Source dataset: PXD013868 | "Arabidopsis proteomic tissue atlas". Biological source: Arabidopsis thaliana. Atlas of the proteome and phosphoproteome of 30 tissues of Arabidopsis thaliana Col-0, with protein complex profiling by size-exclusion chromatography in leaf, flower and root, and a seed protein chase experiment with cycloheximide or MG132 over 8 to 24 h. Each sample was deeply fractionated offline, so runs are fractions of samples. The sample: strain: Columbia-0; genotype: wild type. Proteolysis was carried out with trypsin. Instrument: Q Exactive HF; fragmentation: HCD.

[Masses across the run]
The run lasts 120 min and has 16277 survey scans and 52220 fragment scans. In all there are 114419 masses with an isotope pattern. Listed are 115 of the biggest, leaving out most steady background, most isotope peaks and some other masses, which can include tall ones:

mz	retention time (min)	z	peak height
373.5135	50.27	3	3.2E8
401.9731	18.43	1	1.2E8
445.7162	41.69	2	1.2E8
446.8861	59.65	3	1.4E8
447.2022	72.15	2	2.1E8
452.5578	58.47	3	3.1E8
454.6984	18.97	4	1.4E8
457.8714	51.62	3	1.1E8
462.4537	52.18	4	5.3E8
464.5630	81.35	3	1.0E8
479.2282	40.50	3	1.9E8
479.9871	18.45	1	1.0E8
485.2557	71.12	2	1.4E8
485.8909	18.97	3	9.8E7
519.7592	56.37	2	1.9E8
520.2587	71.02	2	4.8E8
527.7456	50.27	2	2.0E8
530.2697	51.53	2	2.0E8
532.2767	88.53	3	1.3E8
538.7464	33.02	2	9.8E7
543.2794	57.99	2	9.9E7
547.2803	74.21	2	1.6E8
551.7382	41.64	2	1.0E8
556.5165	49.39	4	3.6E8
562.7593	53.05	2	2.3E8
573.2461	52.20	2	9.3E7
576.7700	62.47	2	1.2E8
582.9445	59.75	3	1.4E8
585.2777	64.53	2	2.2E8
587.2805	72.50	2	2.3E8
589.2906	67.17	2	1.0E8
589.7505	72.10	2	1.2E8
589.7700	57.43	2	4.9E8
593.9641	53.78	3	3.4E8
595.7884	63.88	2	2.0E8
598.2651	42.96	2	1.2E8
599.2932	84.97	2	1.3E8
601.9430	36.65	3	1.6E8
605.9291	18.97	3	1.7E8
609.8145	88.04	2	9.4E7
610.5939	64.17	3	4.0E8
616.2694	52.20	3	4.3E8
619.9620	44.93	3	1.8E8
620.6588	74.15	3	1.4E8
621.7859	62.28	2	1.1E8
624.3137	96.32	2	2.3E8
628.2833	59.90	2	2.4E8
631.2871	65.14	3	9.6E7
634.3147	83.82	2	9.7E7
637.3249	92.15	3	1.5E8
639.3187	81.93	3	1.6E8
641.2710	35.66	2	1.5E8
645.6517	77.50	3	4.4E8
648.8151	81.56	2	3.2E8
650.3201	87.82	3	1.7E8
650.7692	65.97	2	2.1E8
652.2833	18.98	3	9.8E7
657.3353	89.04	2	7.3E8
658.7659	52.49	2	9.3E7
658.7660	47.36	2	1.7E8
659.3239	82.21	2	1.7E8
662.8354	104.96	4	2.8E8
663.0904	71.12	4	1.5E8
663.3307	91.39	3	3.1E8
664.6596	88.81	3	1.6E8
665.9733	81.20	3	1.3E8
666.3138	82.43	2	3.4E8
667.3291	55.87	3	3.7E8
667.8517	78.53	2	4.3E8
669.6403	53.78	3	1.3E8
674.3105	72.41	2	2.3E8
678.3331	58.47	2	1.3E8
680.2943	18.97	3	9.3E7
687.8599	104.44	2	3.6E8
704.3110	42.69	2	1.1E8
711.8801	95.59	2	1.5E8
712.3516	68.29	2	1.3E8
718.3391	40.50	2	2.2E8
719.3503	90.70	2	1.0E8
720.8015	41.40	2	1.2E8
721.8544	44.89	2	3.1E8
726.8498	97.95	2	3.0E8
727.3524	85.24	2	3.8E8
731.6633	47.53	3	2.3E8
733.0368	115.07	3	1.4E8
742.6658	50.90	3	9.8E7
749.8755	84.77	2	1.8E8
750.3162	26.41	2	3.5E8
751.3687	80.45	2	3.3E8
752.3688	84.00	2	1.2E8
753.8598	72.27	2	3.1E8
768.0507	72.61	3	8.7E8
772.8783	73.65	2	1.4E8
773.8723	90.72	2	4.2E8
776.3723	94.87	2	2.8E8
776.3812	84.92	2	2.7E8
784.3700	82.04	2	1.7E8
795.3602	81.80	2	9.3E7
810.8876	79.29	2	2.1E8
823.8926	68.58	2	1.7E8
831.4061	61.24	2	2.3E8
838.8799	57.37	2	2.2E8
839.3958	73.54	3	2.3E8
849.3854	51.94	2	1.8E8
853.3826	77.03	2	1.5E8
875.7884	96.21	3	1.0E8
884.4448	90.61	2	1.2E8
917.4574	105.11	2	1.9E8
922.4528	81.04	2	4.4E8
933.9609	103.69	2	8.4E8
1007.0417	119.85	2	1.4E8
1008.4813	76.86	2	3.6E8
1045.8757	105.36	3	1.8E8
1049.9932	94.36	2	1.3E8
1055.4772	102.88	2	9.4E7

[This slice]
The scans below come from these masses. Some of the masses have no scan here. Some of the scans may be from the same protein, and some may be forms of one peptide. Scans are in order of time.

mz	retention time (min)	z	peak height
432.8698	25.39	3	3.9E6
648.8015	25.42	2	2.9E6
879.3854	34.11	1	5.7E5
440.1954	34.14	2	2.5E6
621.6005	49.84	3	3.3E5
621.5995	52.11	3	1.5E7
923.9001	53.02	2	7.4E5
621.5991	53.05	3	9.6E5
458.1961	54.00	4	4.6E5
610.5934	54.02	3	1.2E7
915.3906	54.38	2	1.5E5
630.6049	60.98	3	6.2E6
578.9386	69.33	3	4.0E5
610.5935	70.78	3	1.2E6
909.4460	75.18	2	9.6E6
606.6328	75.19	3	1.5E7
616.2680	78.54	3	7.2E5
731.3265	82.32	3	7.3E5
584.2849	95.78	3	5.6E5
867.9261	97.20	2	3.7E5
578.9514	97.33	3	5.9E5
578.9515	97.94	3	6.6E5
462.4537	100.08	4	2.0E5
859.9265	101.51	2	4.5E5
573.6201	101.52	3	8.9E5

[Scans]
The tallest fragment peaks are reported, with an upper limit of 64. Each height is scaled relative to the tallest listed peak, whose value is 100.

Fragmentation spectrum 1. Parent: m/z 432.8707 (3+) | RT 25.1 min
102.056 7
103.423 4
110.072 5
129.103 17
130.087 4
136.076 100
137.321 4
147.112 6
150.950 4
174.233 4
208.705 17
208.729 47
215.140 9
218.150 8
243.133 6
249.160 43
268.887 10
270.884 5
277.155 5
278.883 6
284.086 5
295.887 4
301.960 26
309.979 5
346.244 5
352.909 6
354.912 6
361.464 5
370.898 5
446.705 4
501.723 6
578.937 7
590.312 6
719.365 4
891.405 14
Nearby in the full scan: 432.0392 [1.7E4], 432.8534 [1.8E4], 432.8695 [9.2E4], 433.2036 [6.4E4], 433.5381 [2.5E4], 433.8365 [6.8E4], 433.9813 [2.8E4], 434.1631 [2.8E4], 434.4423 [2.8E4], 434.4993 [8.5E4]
What each peak is:
y1 147.112
y2 218.150
y3 346.244
y5 590.312
y6 719.365
y8 891.405
b2 277.155
y1-H2O 129.103
y1-NH3 130.087
y9-H2O++ 501.723
a2 249.160
internal LE-CO 215.140
internal LE 243.133
Imm-E 102.056
Imm-Y 136.076
Proposed sequence: YLEGDEDEKAK
Estimated confidence: 99%

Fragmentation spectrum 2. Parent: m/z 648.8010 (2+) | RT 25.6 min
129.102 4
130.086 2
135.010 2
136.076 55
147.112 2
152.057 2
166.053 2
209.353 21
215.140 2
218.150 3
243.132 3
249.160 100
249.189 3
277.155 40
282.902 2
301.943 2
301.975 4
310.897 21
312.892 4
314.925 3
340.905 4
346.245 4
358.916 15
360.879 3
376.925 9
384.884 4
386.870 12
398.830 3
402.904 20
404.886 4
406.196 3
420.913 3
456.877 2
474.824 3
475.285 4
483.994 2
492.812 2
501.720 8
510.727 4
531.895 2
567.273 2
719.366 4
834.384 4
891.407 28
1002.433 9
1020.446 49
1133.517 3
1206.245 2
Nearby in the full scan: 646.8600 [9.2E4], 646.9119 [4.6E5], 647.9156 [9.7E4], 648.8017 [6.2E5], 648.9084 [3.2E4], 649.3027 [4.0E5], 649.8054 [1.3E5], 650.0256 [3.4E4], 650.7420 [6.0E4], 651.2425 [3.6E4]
The same neutral mass as scan 1, at another charge. The peaks in common include scan 1's b2, y1, y2, y3 and y8.
What each peak is:
y1 147.112
y2 218.150
y3 346.245
y4 475.285
y7 834.384
y8 891.407
y9 1020.446
y9++ 510.727
y10++ 567.273
b2 277.155
b3 406.196
y1-H2O 129.102
y1-NH3 130.086
y9-H2O 1002.433
y9-H2O++ 501.720
a2 249.160
internal LE-CO 215.140
internal LE 243.132
Imm-Y 136.076
Proposed sequence: YLEGDEDEKAK
Estimated confidence: 99%

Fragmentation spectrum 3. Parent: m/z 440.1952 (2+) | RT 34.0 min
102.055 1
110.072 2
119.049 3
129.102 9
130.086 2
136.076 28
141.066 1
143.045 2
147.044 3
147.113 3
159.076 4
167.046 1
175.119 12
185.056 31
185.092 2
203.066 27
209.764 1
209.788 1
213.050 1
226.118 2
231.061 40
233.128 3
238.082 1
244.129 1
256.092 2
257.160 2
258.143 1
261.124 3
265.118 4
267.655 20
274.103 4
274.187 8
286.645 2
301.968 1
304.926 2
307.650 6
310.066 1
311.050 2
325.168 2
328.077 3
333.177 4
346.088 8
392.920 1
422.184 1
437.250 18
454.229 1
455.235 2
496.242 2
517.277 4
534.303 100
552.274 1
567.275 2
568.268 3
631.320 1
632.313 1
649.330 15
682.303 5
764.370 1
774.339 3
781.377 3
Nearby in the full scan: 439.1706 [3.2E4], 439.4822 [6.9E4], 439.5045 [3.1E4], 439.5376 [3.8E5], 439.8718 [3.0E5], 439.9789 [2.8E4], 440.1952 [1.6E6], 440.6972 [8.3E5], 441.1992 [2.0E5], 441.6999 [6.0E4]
What each peak is:
y1 175.119
y2 274.187
y3 437.250
y4 534.303
y4++ 267.655
y5 649.330
y5++ 325.168
b2 231.061
b3 346.088
y2-NH3 257.160
y4-NH3 517.277
y5-H2O 631.320
b2-H2O 213.050
b3-H2O 328.077
a2 203.066
internal PY-CO 233.128
internal PY 261.124
Imm-Y 136.076
Proposed sequence: DDDPYVR
Estimated confidence: 99%
Further peaks fit a co-eluting peptide: YEDKVDAYGEK, charge 3, m/z 439.54; its peaks: y1 147.113, y3 333.177, y4 496.242, y5 567.275, y6 682.303, y7 781.377

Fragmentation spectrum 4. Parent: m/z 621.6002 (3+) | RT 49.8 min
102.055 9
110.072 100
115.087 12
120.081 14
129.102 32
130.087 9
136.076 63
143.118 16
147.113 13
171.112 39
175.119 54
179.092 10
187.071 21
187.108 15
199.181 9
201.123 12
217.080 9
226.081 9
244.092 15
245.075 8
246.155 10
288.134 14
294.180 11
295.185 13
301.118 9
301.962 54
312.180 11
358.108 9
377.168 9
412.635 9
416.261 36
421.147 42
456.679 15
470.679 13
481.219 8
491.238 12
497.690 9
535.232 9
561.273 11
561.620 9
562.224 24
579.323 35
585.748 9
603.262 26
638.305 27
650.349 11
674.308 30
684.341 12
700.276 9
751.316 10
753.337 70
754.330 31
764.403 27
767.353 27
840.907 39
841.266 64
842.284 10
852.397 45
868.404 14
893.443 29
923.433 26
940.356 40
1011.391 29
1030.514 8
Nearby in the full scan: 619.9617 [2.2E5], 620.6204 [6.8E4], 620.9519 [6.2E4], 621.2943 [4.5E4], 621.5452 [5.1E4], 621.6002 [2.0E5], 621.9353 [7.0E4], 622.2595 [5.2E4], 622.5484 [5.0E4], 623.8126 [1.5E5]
What each peak is:
y1 175.119
y3 491.238
y4 638.305
y5 753.337
y5++ 377.168
y6 852.397
y7 923.433
b7++ 421.147
b8 940.356
b8++ 470.679
b9 1011.391
b7-NH3++ 412.635
b9-NH3++ 497.690
Imm-E 102.055
Imm-H 110.072
Imm-F 120.081
Imm-Y 136.076
Proposed sequence: C[+57.0215]ENHNADVAVDFYH[+15.9949]R
Estimated confidence: 65%

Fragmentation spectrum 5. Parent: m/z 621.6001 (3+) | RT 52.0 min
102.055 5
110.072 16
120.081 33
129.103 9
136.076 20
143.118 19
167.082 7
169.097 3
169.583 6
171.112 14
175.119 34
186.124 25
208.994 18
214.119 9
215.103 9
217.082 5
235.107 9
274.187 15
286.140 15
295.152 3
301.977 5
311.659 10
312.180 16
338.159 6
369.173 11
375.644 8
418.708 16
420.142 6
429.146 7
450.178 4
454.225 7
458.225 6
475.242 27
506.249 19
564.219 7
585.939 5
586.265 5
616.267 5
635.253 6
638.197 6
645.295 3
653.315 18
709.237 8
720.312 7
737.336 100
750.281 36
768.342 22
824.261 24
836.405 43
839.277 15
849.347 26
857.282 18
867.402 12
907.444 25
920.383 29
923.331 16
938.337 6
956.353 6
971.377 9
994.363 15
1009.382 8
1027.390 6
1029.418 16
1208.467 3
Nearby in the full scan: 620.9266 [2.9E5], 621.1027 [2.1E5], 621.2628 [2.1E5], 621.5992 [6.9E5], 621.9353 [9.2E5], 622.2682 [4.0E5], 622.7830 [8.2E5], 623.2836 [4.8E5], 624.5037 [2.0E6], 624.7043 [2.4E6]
What each peak is:
y1 175.119
y2 312.180
y3 475.242
y4++ 311.659
y5 737.336
y5++ 369.173
y6 836.405
y6++ 418.708
y7 907.444
y7++ 454.225
b7 857.282
b7++ 429.146
b8 956.353
b9 1027.390
y2-NH3 295.152
y5-NH3 720.312
y11-NH3++ 645.295
b7-H2O 839.277
b7-H2O++ 420.142
b8-H2O 938.337
b9-H2O 1009.382
internal VA-CO 143.118
internal VA 171.112
internal DV 215.103
internal ADV 286.140
Imm-E 102.055
Imm-H 110.072
Imm-F 120.081
Imm-Y 136.076
Proposed sequence: C[+57.0215]ENH[+15.9949]NADVAVDFYHR
Estimated confidence: 30%

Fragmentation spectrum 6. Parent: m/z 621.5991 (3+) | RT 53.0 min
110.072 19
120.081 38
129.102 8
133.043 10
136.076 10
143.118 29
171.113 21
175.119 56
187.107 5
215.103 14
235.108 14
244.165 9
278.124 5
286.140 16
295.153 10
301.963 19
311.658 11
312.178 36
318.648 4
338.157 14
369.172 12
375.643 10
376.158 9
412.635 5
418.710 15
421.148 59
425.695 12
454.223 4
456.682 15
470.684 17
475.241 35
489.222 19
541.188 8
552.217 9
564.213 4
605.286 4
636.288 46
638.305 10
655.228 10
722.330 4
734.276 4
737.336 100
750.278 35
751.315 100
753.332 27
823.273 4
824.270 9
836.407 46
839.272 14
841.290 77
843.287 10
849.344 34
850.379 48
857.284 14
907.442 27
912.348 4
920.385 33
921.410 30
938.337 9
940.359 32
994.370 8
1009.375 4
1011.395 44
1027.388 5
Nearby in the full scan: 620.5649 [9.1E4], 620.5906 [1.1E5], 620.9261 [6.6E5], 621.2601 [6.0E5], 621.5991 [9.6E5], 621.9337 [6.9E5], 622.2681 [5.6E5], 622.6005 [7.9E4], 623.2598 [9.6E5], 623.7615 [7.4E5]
What each peak is: nothing assigned
Proposed sequence: unidentified

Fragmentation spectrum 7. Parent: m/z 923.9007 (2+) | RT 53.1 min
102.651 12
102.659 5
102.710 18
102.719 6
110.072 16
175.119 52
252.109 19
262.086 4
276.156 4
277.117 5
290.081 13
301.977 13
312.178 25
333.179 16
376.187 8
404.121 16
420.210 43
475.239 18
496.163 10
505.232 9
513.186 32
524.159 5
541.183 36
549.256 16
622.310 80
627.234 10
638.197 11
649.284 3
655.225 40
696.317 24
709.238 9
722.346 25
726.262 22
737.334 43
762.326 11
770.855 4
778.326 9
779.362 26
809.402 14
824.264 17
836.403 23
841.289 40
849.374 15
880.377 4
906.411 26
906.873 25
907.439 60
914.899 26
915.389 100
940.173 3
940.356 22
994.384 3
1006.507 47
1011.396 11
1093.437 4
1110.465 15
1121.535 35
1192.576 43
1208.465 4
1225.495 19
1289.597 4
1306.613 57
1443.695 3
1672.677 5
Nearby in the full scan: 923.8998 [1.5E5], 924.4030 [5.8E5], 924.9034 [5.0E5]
What each peak is:
y1 175.119
y2 312.178
y3 475.239
y4 622.310
y5 737.334
y6 836.403
y7 907.439
y8 1006.507
y9 1121.535
y10 1192.576
y11 1306.613
y12++ 722.346
y13++ 779.362
b2 290.081
b3 404.121
b4 541.183
b5 655.225
b6 726.262
b7 841.289
b8 940.356
b9 1011.396
b10 1110.465
b11 1225.495
b14 1672.677
y11-NH3 1289.597
y13-NH3++ 770.855
b4-NH3 524.159
b5-NH3 638.197
b6-NH3 709.238
b7-NH3 824.264
b10-NH3 1093.437
b11-NH3 1208.465
a2 262.086
a4 513.186
a5 627.234
parent-H2O++ 914.899
parent-NH3++ 915.389
internal NH 252.109
Imm-H 110.072
Proposed sequence: C[+57.0215]ENHNADVAVDFYHR
Estimated confidence: 99%

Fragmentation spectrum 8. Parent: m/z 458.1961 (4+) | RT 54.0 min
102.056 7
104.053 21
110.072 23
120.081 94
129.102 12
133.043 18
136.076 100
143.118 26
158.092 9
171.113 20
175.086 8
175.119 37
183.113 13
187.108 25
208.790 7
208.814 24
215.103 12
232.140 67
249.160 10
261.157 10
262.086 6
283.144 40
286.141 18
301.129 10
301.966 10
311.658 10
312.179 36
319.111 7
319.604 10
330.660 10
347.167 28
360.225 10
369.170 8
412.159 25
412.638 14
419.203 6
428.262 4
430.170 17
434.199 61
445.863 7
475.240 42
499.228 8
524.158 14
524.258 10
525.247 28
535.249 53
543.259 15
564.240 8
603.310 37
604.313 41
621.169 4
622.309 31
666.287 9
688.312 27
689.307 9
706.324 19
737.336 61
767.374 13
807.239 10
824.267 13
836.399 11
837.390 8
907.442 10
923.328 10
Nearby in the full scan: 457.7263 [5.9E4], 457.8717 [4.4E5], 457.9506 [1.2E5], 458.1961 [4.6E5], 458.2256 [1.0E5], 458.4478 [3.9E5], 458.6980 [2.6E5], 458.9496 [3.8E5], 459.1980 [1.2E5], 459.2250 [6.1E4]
Relative to scan 7, this peptide measures about 17.03 Da lighter. Shared peaks include that scan's y1, y2, y3, y4, y5, y6 and y7. Shifted by that mass: scan 7's b4 to 524.158, b7 to 824.267, b8 to 923.328.
What each peak is:
y1 175.119
y2 312.179
y3 475.240
y4 622.309
y4++ 311.658
y5 737.336
y5++ 369.170
y6 836.399
y7 907.442
b4 524.158
b5++ 319.604
b7 824.267
b7++ 412.638
b8 923.328
y1-NH3 158.092
b5-NH3 621.169
b7-NH3 807.239
internal ADV 286.141
Imm-E 102.056
Imm-H 110.072
Imm-F 120.081
Imm-Y 136.076
Proposed sequence: C[+39.9949]ENHNADVAVDFYHR
Estimated confidence: 70%

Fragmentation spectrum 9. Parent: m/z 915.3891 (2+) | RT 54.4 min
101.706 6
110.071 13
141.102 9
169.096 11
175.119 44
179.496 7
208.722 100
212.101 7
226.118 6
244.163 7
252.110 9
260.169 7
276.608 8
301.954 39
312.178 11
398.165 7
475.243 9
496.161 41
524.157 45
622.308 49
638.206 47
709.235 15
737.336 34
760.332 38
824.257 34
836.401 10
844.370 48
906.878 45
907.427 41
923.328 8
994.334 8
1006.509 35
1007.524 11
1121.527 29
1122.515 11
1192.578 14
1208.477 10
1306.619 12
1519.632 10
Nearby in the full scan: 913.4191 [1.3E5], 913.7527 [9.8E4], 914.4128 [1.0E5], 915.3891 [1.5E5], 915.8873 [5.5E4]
Compared with scan 7, the neutral mass is about 17.02 Da lighter. Recurring here: that scan's y4, y5, y6, y7, y8, y9, y10 and y11. Moved by the same mass: that scan's b4 to 524.157, b5 to 638.206, b6 to 709.235, b7 to 824.257, b8 to 923.328.
What each peak is:
y1 175.119
y2 312.178
y3 475.243
y4 622.308
y5 737.336
y6 836.401
y7 907.427
y8 1006.509
y9 1121.527
y10 1192.578
y11 1306.619
b4 524.157
b5 638.206
b6 709.235
b7 824.257
b8 923.328
b11 1208.477
a4 496.161
parent-NH3++ 906.878
internal HN 252.110
Imm-H 110.071
Proposed sequence: C[+57.0215]EN[-17.0265]HNADVAVDFYHR
Estimated confidence: 70%

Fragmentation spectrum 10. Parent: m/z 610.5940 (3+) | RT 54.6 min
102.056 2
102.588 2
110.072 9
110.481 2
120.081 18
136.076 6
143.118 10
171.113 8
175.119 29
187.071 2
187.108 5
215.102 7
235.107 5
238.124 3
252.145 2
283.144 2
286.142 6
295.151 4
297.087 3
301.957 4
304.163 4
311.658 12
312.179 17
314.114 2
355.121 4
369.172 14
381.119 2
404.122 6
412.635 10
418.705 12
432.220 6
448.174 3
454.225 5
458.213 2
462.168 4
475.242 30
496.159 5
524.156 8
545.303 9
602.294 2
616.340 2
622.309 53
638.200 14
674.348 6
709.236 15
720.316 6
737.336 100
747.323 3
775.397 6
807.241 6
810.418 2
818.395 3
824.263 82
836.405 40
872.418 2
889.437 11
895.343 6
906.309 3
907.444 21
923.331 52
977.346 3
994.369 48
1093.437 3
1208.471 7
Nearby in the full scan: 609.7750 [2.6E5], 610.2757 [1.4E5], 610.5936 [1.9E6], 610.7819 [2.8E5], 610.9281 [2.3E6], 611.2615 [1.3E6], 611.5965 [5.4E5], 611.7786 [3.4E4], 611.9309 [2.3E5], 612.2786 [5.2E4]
Compared with scan 7, the neutral mass is about 17.03 Da lighter. The peaks in common include that scan's y1, y2, y3, y4, y5, y6 and y7. Shifted by that mass: that scan's b4 to 524.156, b5 to 638.200, b6 to 709.236, b7 to 824.263, b8 to 923.331.
What each peak is:
y1 175.119
y2 312.179
y3 475.242
y3++ 238.124
y4 622.309
y4++ 311.658
y5 737.336
y5++ 369.172
y6 836.405
y6++ 418.705
y7 907.444
y7++ 454.225
b4 524.156
b5 638.200
b6 709.236
b6++ 355.121
b7 824.263
b7++ 412.635
b8 923.331
b8++ 462.168
b9 994.369
b10 1093.437
b11 1208.471
y2-NH3 295.151
y3-NH3 458.213
y5-NH3 720.316
y6-H2O 818.395
y7-H2O 889.437
b7-NH3 807.241
b7-NH3++ 404.122
b8-NH3 906.309
b9-NH3 977.346
a4 496.159
a8 895.343
internal VA-CO 143.118
internal VA 171.113
internal AD 187.071
internal DV-CO 187.108
internal DV 215.102
internal ADV 286.142
Imm-E 102.056
Imm-H 110.072
Imm-F 120.081
Imm-Y 136.076
Proposed sequence: C[+39.9949]ENHNADVAVDFYHR
Estimated confidence: 70%

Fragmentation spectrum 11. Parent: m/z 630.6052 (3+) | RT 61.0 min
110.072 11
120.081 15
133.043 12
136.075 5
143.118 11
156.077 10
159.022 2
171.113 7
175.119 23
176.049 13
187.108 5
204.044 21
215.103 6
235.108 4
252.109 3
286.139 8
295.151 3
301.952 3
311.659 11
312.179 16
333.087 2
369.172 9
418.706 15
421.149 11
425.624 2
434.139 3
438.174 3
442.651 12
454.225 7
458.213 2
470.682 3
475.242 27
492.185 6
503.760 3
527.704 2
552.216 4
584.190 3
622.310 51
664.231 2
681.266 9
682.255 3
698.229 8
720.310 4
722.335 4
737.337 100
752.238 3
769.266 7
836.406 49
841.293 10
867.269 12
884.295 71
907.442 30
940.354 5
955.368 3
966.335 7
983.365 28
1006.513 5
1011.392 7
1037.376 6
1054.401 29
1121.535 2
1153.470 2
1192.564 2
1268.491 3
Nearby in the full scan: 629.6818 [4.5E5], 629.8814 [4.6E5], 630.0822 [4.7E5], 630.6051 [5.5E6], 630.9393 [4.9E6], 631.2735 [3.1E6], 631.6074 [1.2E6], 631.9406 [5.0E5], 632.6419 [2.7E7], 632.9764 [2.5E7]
Against scan 7, the neutral mass is about 43.01 Da heavier. Recurring here: scan 7's y4, y5, y6, y7, y8, y9, y10 and y12++. Moved by the same mass: scan 7's b2 to 333.087, b4 to 584.190, b5 to 698.229, b6 to 769.266, b7 to 884.295.
What each peak is:
y1 175.119
y2 312.179
y3 475.242
y4 622.310
y4++ 311.659
y5 737.337
y5++ 369.172
y6 836.406
y6++ 418.706
y7 907.442
y7++ 454.225
y8 1006.513
y8++ 503.760
y9 1121.535
y10 1192.564
y12++ 722.335
b1 204.044
b2 333.087
b4 584.190
b5 698.229
b6 769.266
b7 884.295
b7++ 442.651
b8 983.365
b8++ 492.185
b9 1054.401
b9++ 527.704
b10 1153.470
b11 1268.491
y2-NH3 295.151
y3-NH3 458.213
y5-NH3 720.310
b6-NH3 752.238
b7-NH3 867.269
b7-NH3++ 434.139
b8-NH3 966.335
b9-NH3 1037.376
a1 176.049
a8 955.368
internal VA-CO 143.118
internal VA 171.113
internal DV-CO 187.108
internal DV 215.103
internal NH 252.109
internal ADV 286.139
internal HNAD 438.174
Imm-H 110.072
Imm-F 120.081
Imm-C(cam) 133.043
Imm-Y 136.075
Proposed sequence: [+43.0058]-C[+57.0215]ENHNADVAVDFYHR
Estimated confidence: 90%

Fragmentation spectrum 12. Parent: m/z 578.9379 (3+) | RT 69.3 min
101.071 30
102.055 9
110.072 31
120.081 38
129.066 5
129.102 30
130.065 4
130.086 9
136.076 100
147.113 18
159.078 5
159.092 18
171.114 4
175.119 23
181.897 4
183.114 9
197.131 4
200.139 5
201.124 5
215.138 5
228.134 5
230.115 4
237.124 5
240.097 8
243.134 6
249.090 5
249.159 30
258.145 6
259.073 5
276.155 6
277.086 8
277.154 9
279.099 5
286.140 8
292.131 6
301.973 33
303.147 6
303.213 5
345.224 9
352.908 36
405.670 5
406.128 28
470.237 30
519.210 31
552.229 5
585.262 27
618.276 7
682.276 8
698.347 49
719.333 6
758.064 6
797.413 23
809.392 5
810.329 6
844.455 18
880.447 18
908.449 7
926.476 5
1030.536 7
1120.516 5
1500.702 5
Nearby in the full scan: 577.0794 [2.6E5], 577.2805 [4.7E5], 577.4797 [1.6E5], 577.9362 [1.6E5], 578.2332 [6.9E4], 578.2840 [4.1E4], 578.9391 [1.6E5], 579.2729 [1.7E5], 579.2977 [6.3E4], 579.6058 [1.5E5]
What each peak is:
y1 147.113
y2 276.155
y4 470.237
y5 585.262
y6 698.347
y7 797.413
b2 277.086
b3 406.128
b4 519.210
b5 682.276
b6 810.329
y1-H2O 129.102
y1-NH3 130.086
y2-H2O 258.145
y8-NH3 908.449
b2-H2O 259.073
b5-CH4SO 618.276
a2 249.090
internal QV-CO 200.139
internal EL-CO 215.138
internal QV 228.134
internal EL 243.134
internal LY-CO 249.159
internal LY 277.154
internal LDG 286.140
internal YQ 292.131
Imm-Q 101.071
Imm-E 102.055
Imm-H 110.072
Imm-Y 136.076
Proposed sequence: M[+15.9949]EELYQQVLDGHEK
Estimated confidence: 99%

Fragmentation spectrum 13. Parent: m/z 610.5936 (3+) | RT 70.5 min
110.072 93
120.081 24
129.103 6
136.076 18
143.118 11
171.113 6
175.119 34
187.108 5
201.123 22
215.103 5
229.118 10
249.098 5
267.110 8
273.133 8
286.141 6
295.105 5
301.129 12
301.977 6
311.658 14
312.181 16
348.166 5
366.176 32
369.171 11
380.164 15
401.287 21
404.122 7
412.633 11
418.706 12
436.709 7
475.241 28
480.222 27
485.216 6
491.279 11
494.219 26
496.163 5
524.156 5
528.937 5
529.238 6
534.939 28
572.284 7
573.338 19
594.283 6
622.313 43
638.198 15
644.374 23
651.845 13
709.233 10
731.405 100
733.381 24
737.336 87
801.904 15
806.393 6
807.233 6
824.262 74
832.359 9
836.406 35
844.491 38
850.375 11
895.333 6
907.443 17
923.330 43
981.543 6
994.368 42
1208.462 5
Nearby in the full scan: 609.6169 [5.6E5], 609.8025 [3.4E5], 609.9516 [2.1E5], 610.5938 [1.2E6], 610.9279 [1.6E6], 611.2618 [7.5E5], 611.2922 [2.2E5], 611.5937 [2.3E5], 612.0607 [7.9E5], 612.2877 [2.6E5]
Against scan 7, this peptide measures about 17.03 Da lighter. The peaks in common include scan 7's b3, y1, y2, y3, y4, y5, y6 and y7. Shifted by that mass: scan 7's b5 to 638.198, b6 to 709.233, b7 to 824.262, b8 to 923.330, b9 to 994.368.
What each peak is:
y1 175.119
y2 312.181
y3 475.241
y4 622.313
y4++ 311.658
y5 737.336
y5++ 369.171
y6 836.406
y6++ 418.706
y7 907.443
b3 404.122
b5 638.198
b6 709.233
b7 824.262
b7++ 412.633
b8 923.330
b9 994.368
b11 1208.462
b4-NH3 524.156
b7-NH3 807.233
a8 895.333
internal VA-CO 143.118
internal VA 171.113
internal DV-CO 187.108
internal DV 215.103
internal YH-CO 273.133
internal ADV 286.141
internal YH 301.129
Imm-H 110.072
Imm-F 120.081
Imm-Y 136.076
Proposed sequence: C[+57.0215]ENHN[-17.0265]ADVAVDFYHR
Estimated confidence: 55%
Lower-ranked matches: C[+57.0215]EN[-17.0265]HNADVAVDFYHR - 20%
Same sequence; the site is what is uncertain.

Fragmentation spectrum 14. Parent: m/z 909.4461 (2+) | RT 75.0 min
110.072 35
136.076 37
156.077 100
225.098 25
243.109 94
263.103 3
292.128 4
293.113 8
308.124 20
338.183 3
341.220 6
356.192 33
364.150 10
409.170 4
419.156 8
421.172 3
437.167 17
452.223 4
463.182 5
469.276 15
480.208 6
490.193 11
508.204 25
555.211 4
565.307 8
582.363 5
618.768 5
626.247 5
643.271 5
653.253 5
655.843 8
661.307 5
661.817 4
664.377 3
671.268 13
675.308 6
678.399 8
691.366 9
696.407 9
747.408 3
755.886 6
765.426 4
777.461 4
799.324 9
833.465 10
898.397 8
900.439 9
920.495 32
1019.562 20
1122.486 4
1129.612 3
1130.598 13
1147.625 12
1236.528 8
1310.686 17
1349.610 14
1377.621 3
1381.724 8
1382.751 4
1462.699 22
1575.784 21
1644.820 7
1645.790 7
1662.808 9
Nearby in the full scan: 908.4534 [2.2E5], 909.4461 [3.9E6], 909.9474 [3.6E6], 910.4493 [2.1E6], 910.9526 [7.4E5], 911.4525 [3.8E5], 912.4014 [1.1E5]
What each peak is:
y1 156.077
y2 243.109
y3 356.192
y4 469.276
y5 582.363
y6 696.407
y7 833.465
y8 920.495
y9 1019.562
y10 1147.625
y11 1310.686
y11++ 655.843
y12 1381.724
y12++ 691.366
y13++ 755.886
b3 308.124
b4 437.167
b5 508.204
b6 671.268
b7 799.324
b8 898.397
b10 1122.486
b11 1236.528
b11++ 618.768
b12 1349.610
b12++ 675.308
b13 1462.699
b14 1575.784
b15 1662.808
y2-H2O 225.098
y3-H2O 338.183
y6-H2O 678.399
y10-H2O 1129.612
y10-NH3 1130.598
y10-H2O++ 565.307
b4-H2O 419.156
b5-H2O 490.193
b6-H2O 653.253
b15-NH3 1645.790
a4 409.170
a5 480.208
a6 643.271
parent-H2O++ 900.439
internal YQ 292.128
internal YE 293.113
internal NLL 341.220
internal YEA 364.150
internal GYEA 421.172
internal QVSH 452.223
Imm-H 110.072
Imm-Y 136.076
Proposed sequence: SGYEAYQVSHNLLLSH
Estimated confidence: 99%

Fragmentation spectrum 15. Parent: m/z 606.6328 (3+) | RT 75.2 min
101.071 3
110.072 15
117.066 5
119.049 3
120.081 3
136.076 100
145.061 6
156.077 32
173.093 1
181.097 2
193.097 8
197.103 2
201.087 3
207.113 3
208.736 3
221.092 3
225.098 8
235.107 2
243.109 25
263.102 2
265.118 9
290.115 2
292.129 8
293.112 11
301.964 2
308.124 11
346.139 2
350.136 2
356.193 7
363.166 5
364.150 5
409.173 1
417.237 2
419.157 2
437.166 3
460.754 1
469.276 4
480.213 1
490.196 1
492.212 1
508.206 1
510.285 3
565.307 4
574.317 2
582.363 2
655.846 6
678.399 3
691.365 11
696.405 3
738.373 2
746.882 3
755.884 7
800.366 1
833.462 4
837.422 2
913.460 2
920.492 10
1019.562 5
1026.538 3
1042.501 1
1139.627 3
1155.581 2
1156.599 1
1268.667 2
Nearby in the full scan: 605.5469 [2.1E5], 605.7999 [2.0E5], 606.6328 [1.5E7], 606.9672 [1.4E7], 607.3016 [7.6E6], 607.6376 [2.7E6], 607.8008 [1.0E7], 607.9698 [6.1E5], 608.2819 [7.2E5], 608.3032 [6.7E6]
Same neutral mass as scan 14, at another charge and at about the same time. The peaks in common include scan 14's y5, y6, y7, y8, y9, y11++, y12++ and y13++.
What each peak is:
y1 156.077
y2 243.109
y3 356.193
y4 469.276
y5 582.363
y6 696.405
y7 833.462
y7++ 417.237
y8 920.492
y8++ 460.754
y9 1019.562
y9++ 510.285
y10++ 574.317
y11++ 655.846
y12++ 691.365
y13++ 755.884
y14++ 837.422
b2 145.061
b3 308.124
b4 437.166
b5 508.206
y2-H2O 225.098
y6-H2O 678.399
y10-H2O++ 565.307
y13-H2O++ 746.882
b3-H2O 290.115
b4-H2O 419.157
b5-H2O 490.196
a2 117.066
a4 409.173
internal EA-CO 173.093
internal GY-CO 193.097
internal EA 201.087
internal AY-CO 207.113
internal GY 221.092
internal AY 235.107
internal YE-CO 265.118
internal YQ 292.129
internal YE 293.112
internal YEA-H2O 346.139
internal GYE 350.136
internal AYQ 363.166
internal YEA 364.150
internal EAYQ 492.212
Imm-Q 101.071
Imm-H 110.072
Imm-Y 136.076
Proposed sequence: SGYEAYQVSHNLLLSH
Estimated confidence: 99%

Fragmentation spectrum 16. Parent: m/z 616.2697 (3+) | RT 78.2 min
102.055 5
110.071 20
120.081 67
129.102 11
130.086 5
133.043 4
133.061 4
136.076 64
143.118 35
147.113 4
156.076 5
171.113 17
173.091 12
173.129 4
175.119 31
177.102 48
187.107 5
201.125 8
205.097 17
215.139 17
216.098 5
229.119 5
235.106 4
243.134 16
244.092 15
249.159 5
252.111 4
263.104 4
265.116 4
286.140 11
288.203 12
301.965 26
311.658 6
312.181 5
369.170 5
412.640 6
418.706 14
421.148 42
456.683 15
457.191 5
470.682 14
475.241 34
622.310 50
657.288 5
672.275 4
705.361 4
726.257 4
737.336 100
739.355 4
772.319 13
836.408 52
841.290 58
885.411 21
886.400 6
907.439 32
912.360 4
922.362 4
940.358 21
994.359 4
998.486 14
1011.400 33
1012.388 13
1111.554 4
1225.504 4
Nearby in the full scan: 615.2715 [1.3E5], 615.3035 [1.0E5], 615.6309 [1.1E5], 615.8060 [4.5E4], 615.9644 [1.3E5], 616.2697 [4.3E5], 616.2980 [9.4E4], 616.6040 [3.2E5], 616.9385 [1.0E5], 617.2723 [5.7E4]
The same neutral mass as scan 7, in a different charge state, but 25 min later. Shared peaks include that scan's b9, y1, y2, y3, y4, y5, y6 and y7.
What each peak is:
y1 175.119
y2 312.181
y3 475.241
y4 622.310
y4++ 311.658
y5 737.336
y5++ 369.170
y6 836.408
y6++ 418.706
y7 907.439
b6 726.257
b7 841.290
b7++ 421.148
b8 940.358
b8++ 470.682
b9 1011.400
b7-NH3++ 412.640
b9-NH3 994.359
a1 133.043
a8 912.360
internal VA-CO 143.118
internal VA 171.113
internal EN-CO 216.098
internal DF-CO 235.106
internal EN 244.092
internal NH 252.111
internal DF 263.104
internal ADV 286.140
Imm-E 102.055
Imm-H 110.071
Imm-F 120.081
Imm-Y 136.076
Proposed sequence: C[+57.0215]ENHNADVAVDFYHR
Estimated confidence: 99%

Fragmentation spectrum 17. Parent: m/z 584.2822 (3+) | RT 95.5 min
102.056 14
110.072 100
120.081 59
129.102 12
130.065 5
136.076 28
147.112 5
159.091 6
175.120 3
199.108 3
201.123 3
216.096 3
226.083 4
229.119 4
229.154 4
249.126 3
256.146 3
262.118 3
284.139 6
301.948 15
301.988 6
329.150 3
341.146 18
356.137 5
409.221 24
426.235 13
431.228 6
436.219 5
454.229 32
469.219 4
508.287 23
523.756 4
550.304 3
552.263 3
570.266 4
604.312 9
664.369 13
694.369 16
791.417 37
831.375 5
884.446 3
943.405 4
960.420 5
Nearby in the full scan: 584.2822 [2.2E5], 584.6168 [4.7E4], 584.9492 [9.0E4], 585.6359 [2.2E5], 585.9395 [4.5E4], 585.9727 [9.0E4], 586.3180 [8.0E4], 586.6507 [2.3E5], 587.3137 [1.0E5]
What each peak is:
y1 175.120
y3 409.221
y4 508.287
y5 694.369
y6 791.417
b2 356.137
b3 469.219
b4 570.266
b6 831.375
b7 960.420
b4-H2O 552.263
b7-NH3 943.405
internal PW-CO 256.146
internal FN 262.118
internal PW 284.139
internal NEP 341.146
Imm-E 102.056
Imm-H 110.072
Imm-F 120.081
Imm-W 159.091
Proposed sequence: HW[+31.9898]ITFNEPWVFSR
Estimated confidence: 90%

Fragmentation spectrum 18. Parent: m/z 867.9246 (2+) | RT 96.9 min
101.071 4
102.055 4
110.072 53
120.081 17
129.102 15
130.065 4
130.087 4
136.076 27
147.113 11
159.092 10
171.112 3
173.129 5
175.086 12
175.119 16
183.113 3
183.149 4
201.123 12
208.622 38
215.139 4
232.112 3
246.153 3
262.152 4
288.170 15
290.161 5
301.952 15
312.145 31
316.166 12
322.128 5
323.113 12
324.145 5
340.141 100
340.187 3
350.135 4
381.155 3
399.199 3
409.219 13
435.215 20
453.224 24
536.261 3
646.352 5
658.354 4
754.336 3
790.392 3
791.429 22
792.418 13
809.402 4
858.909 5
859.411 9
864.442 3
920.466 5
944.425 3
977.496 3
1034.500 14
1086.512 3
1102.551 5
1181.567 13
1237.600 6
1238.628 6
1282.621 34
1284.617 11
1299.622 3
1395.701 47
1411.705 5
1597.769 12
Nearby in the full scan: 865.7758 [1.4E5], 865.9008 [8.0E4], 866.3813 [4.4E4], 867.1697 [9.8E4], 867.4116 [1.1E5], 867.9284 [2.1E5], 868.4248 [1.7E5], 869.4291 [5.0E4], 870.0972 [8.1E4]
Compared with scan 17, the neutral mass is about 15.99 Da lighter. Recurring here: scan 17's y1, y3 and y6. Moved by the same mass: scan 17's b2 to 340.141, b3 to 453.224, b7 to 944.425.
What each peak is:
y1 175.119
y2 262.152
y3 409.219
y6 791.429
y7 920.466
y8 1034.500
y9 1181.567
y10 1282.621
y11 1395.701
y12 1597.769
b2 340.141
b3 453.224
b7 944.425
y12-H2O++ 790.392
b2-H2O 322.128
b3-H2O 435.215
b4-H2O 536.261
a2 312.145
parent-H2O++ 858.909
parent-NH3++ 859.411
internal IT 215.139
internal W[+15.9949]I-CO 288.170
internal W[+15.9949]I 316.166
Imm-E 102.055
Imm-H 110.072
Imm-F 120.081
Imm-W 159.092
Proposed sequence: HW[+15.9949]ITFNEPWVFSR
Estimated confidence: 75%

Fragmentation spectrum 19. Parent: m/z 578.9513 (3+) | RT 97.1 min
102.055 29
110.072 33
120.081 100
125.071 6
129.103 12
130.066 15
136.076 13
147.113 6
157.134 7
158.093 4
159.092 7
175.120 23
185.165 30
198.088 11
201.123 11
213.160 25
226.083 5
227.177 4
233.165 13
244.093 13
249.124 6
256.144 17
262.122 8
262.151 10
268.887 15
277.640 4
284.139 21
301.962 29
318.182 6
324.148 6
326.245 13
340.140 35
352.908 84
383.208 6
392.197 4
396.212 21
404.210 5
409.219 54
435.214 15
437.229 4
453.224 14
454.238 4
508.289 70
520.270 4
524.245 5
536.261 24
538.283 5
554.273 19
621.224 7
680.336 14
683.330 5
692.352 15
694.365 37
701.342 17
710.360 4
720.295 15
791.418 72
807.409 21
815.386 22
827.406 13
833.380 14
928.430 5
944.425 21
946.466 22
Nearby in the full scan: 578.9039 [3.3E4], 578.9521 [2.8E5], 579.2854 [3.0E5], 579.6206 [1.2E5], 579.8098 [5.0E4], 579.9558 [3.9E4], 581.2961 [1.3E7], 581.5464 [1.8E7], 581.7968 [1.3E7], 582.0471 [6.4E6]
Compared with scan 17, this peptide measures about 15.99 Da lighter. Recurring here: scan 17's y1, y3, y4, y5 and y6. Shifted by that mass: scan 17's b2 to 340.140, b3 to 453.224, b4 to 554.273, b6 to 815.386, b7 to 944.425.
What each peak is:
y1 175.120
y2 262.151
y3 409.219
y4 508.289
y5 694.365
y6 791.418
y6++ 396.212
b2 340.140
b3 453.224
b4 554.273
b4++ 277.640
b5 701.342
b6 815.386
b7 944.425
y1-NH3 158.093
y3-NH3 392.197
b3-H2O 435.214
b4-H2O 536.261
b5-H2O 683.330
internal NE-H2O 226.083
internal NE 244.093
internal TF 249.124
internal PW-CO 256.144
internal PW 284.139
internal PWV 383.208
Imm-E 102.055
Imm-H 110.072
Imm-F 120.081
Imm-W 159.092
Proposed sequence: HW[+15.9949]ITFNEPWVFSR
Estimated confidence: 75%

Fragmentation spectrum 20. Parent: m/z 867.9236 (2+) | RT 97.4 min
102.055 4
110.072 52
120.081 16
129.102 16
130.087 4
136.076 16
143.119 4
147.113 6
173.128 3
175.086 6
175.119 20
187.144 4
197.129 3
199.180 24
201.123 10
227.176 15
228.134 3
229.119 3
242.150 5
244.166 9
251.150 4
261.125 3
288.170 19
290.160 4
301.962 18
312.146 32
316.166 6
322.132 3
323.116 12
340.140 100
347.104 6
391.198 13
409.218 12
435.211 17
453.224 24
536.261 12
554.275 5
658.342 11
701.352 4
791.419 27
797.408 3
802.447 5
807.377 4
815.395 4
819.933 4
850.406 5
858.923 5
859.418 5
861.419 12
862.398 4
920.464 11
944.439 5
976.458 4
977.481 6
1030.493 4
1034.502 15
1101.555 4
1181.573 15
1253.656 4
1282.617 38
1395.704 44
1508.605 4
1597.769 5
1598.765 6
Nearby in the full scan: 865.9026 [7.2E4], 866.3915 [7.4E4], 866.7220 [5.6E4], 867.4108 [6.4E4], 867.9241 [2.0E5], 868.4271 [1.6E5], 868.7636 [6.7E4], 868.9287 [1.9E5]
Against scan 17, this peptide measures about 15.99 Da lighter. Shared peaks include that scan's y1, y3 and y6. Moved by the same mass: that scan's b2 to 340.140, b3 to 453.224, b4 to 554.275, b6 to 815.395, b7 to 944.439.
What each peak is:
y1 175.119
y3 409.218
y6 791.419
y7 920.464
y8 1034.502
y9 1181.573
y10 1282.617
y11 1395.704
y12 1597.769
b2 340.140
b3 453.224
b4 554.275
b5 701.352
b6 815.395
b7 944.439
b2-H2O 322.132
b3-H2O 435.211
b4-H2O 536.261
a2 312.146
parent-H2O++ 858.923
parent-NH3++ 859.418
internal W[+15.9949]I-CO 288.170
internal W[+15.9949]I 316.166
Imm-E 102.055
Imm-H 110.072
Imm-F 120.081
y12 M+1 1598.765
Proposed sequence: HW[+15.9949]ITFNEPWVFSR
Estimated confidence: 75%

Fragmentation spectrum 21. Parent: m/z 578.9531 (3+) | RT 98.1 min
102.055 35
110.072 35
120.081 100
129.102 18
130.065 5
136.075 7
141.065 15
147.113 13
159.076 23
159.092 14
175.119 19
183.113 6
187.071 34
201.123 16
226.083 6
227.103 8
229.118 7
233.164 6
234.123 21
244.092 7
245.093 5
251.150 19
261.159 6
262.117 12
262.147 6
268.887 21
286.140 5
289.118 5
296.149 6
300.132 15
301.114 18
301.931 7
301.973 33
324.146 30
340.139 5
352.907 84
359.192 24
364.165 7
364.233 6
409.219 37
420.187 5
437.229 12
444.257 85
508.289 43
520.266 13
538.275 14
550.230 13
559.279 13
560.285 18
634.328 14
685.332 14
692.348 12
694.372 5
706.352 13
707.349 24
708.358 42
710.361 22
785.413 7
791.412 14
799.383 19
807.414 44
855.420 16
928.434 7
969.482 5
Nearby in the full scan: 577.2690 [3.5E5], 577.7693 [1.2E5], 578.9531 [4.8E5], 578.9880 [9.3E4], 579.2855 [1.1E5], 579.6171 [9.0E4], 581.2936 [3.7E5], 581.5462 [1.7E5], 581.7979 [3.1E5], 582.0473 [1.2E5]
Compared with scan 17, the neutral mass is about 15.99 Da lighter. The peaks in common include scan 17's y1, y3 and y4.
What each peak is:
y1 175.119
y2 262.147
y3 409.219
y4 508.289
y5 710.361
y6 807.414
y11++ 706.352
b2 324.146
b3 437.229
b4 538.275
b6 799.383
b7 928.434
y5-H2O 692.348
b4-H2O 520.266
a2 296.149
Imm-E 102.055
Imm-H 110.072
Imm-F 120.081
Imm-W 159.092
Proposed sequence: HWITFNEPW[+15.9949]VFSR
Estimated confidence: 75%

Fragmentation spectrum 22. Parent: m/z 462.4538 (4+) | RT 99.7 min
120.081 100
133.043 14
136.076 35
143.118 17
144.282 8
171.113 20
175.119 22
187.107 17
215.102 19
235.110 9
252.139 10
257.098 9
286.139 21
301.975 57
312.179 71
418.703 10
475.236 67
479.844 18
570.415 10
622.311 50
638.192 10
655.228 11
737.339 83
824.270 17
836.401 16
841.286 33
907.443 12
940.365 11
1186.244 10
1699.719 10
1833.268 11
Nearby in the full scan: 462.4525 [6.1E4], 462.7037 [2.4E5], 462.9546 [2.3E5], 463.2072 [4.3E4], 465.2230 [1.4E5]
Same neutral mass as scan 7, in a different charge state, but 47 min later. The peaks in common include that scan's b8, y1, y2, y3, y4, y5, y6 and y7.
What each peak is:
y1 175.119
y2 312.179
y3 475.236
y4 622.311
y5 737.339
y6 836.401
y6++ 418.703
y7 907.443
b5 655.228
b7 841.286
b8 940.365
b5-NH3 638.192
b7-NH3 824.270
a1 133.043
internal VA-CO 143.118
internal VA 171.113
internal DV-CO 187.107
internal DV 215.102
internal ADV 286.139
Imm-F 120.081
Imm-Y 136.076
Proposed sequence: C[+57.0215]ENHNADVAVDFYHR
Estimated confidence: 99%

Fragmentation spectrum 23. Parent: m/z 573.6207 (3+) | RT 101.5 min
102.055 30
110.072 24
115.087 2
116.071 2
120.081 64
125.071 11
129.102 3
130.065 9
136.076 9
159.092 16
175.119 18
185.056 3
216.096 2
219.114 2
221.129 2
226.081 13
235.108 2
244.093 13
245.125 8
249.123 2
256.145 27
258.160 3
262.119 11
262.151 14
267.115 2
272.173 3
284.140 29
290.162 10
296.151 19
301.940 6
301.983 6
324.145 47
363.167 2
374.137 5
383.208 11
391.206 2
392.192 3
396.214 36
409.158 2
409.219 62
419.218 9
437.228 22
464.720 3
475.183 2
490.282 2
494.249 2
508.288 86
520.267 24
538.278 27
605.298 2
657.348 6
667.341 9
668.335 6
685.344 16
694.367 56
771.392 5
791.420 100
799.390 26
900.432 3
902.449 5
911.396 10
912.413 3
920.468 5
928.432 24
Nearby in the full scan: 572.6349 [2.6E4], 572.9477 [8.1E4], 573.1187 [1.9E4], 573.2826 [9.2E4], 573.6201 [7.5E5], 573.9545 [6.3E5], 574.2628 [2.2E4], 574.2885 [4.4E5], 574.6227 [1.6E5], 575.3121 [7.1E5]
Compared with scan 17, this peptide measures about 31.98 Da lighter. Shared peaks include scan 17's y1, y3, y4, y5 and y6. Moved by the same mass: that scan's b2 to 324.145, b3 to 437.228, b4 to 538.278, b6 to 799.390, b7 to 928.432.
What each peak is:
y1 175.119
y2 262.151
y3 409.219
y4 508.288
y5 694.367
y6 791.420
y6++ 396.214
y7 920.468
b2 324.145
b3 437.228
b4 538.278
b5 685.344
b6 799.390
b7 928.432
b7++ 464.720
y2-NH3 245.125
y3-H2O 391.206
y3-NH3 392.192
y4-H2O 490.282
y7-H2O 902.449
b3-H2O 419.218
b4-H2O 520.267
b5-H2O 667.341
b7-NH3 911.396
a2 296.151
a5 657.348
a6 771.392
a7 900.432
internal NE-CO 216.096
internal TF-CO 221.129
internal NE-H2O 226.081
internal FS 235.108
internal NE 244.093
internal TF 249.123
internal PW-CO 256.145
internal FN 262.119
internal PW 284.140
internal TFN 363.167
internal PWV 383.208
Imm-E 102.055
Imm-H 110.072
Imm-F 120.081
Imm-W 159.092
Proposed sequence: HWITFNEPWVFSR
Estimated confidence: 99%

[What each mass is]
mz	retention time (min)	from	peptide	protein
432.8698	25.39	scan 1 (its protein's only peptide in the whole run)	YLEGDEDEKAK	hypothetical protein (A0A178W7W7) (rests on one peptide)
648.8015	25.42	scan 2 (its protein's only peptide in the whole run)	YLEGDEDEKAK	hypothetical protein (A0A178W7W7) (rests on one peptide)
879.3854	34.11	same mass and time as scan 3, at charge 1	DDDPYVR	BETAB-AD (or a close relative)
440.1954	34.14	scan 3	DDDPYVR	BETAB-AD (or a close relative)
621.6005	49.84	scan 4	C[+57.0215]ENHNADVAVDFYH[+15.9949]R (uncertain)	BGLU18, if the peptide is right
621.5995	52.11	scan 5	C[+57.0215]ENH[+15.9949]NADVAVDFYHR (only a guess)	BGLU18, if the peptide is right
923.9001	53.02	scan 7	C[+57.0215]ENHNADVAVDFYHR	BGLU18
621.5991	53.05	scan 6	unknown	-
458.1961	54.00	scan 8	C[+39.9949]ENHNADVAVDFYHR (uncertain)	BGLU18, if the peptide is right
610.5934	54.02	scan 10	C[+39.9949]ENHNADVAVDFYHR (uncertain)	BGLU18, if the peptide is right
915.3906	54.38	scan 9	C[+57.0215]EN[-17.0265]HNADVAVDFYHR (uncertain)	BGLU18, if the peptide is right
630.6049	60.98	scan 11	[+43.0058]-C[+57.0215]ENHNADVAVDFYHR	BGLU18
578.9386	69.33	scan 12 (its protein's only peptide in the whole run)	M[+15.9949]EELYQQVLDGHEK	hypothetical protein (A0A7G2FNP1) (rests on one peptide)
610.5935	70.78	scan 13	C[+57.0215]ENHN[-17.0265]ADVAVDFYHR (uncertain)	BGLU18, if the peptide is right
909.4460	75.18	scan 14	SGYEAYQVSHNLLLSH	BGLU18
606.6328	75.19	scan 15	SGYEAYQVSHNLLLSH	BGLU18
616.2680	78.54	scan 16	C[+57.0215]ENHNADVAVDFYHR	BGLU18
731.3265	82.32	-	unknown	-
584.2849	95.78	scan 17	HW[+31.9898]ITFNEPWVFSR	BGLU18 (or a close relative)
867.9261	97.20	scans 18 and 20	HW[+15.9949]ITFNEPWVFSR (uncertain)	BGLU18 (or a close relative), if the peptide is right
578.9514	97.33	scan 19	HW[+15.9949]ITFNEPWVFSR (uncertain)	BGLU18 (or a close relative), if the peptide is right
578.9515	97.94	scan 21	HWITFNEPW[+15.9949]VFSR (uncertain)	BGLU18 (or a close relative), if the peptide is right
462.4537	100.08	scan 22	C[+57.0215]ENHNADVAVDFYHR	BGLU18
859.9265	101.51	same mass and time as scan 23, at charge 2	HWITFNEPWVFSR	BGLU18 (or a close relative)
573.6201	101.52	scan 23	HWITFNEPWVFSR	BGLU18 (or a close relative)

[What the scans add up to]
- Scans 7, 11, 14, 15, 16, 17, 22 and 23: 3 peptides of Beta-D-glucopyranosyl abscisate beta-glucosidase (BGLU18, Q9SE50). These scans cover residues 84-98, 201-213 and 242-257 of its 528 residues. 1 of the peptides could also come from a close relative. Scans 4, 5, 8, 9, 10, 13, 18, 19, 20 and 21 may belong here too.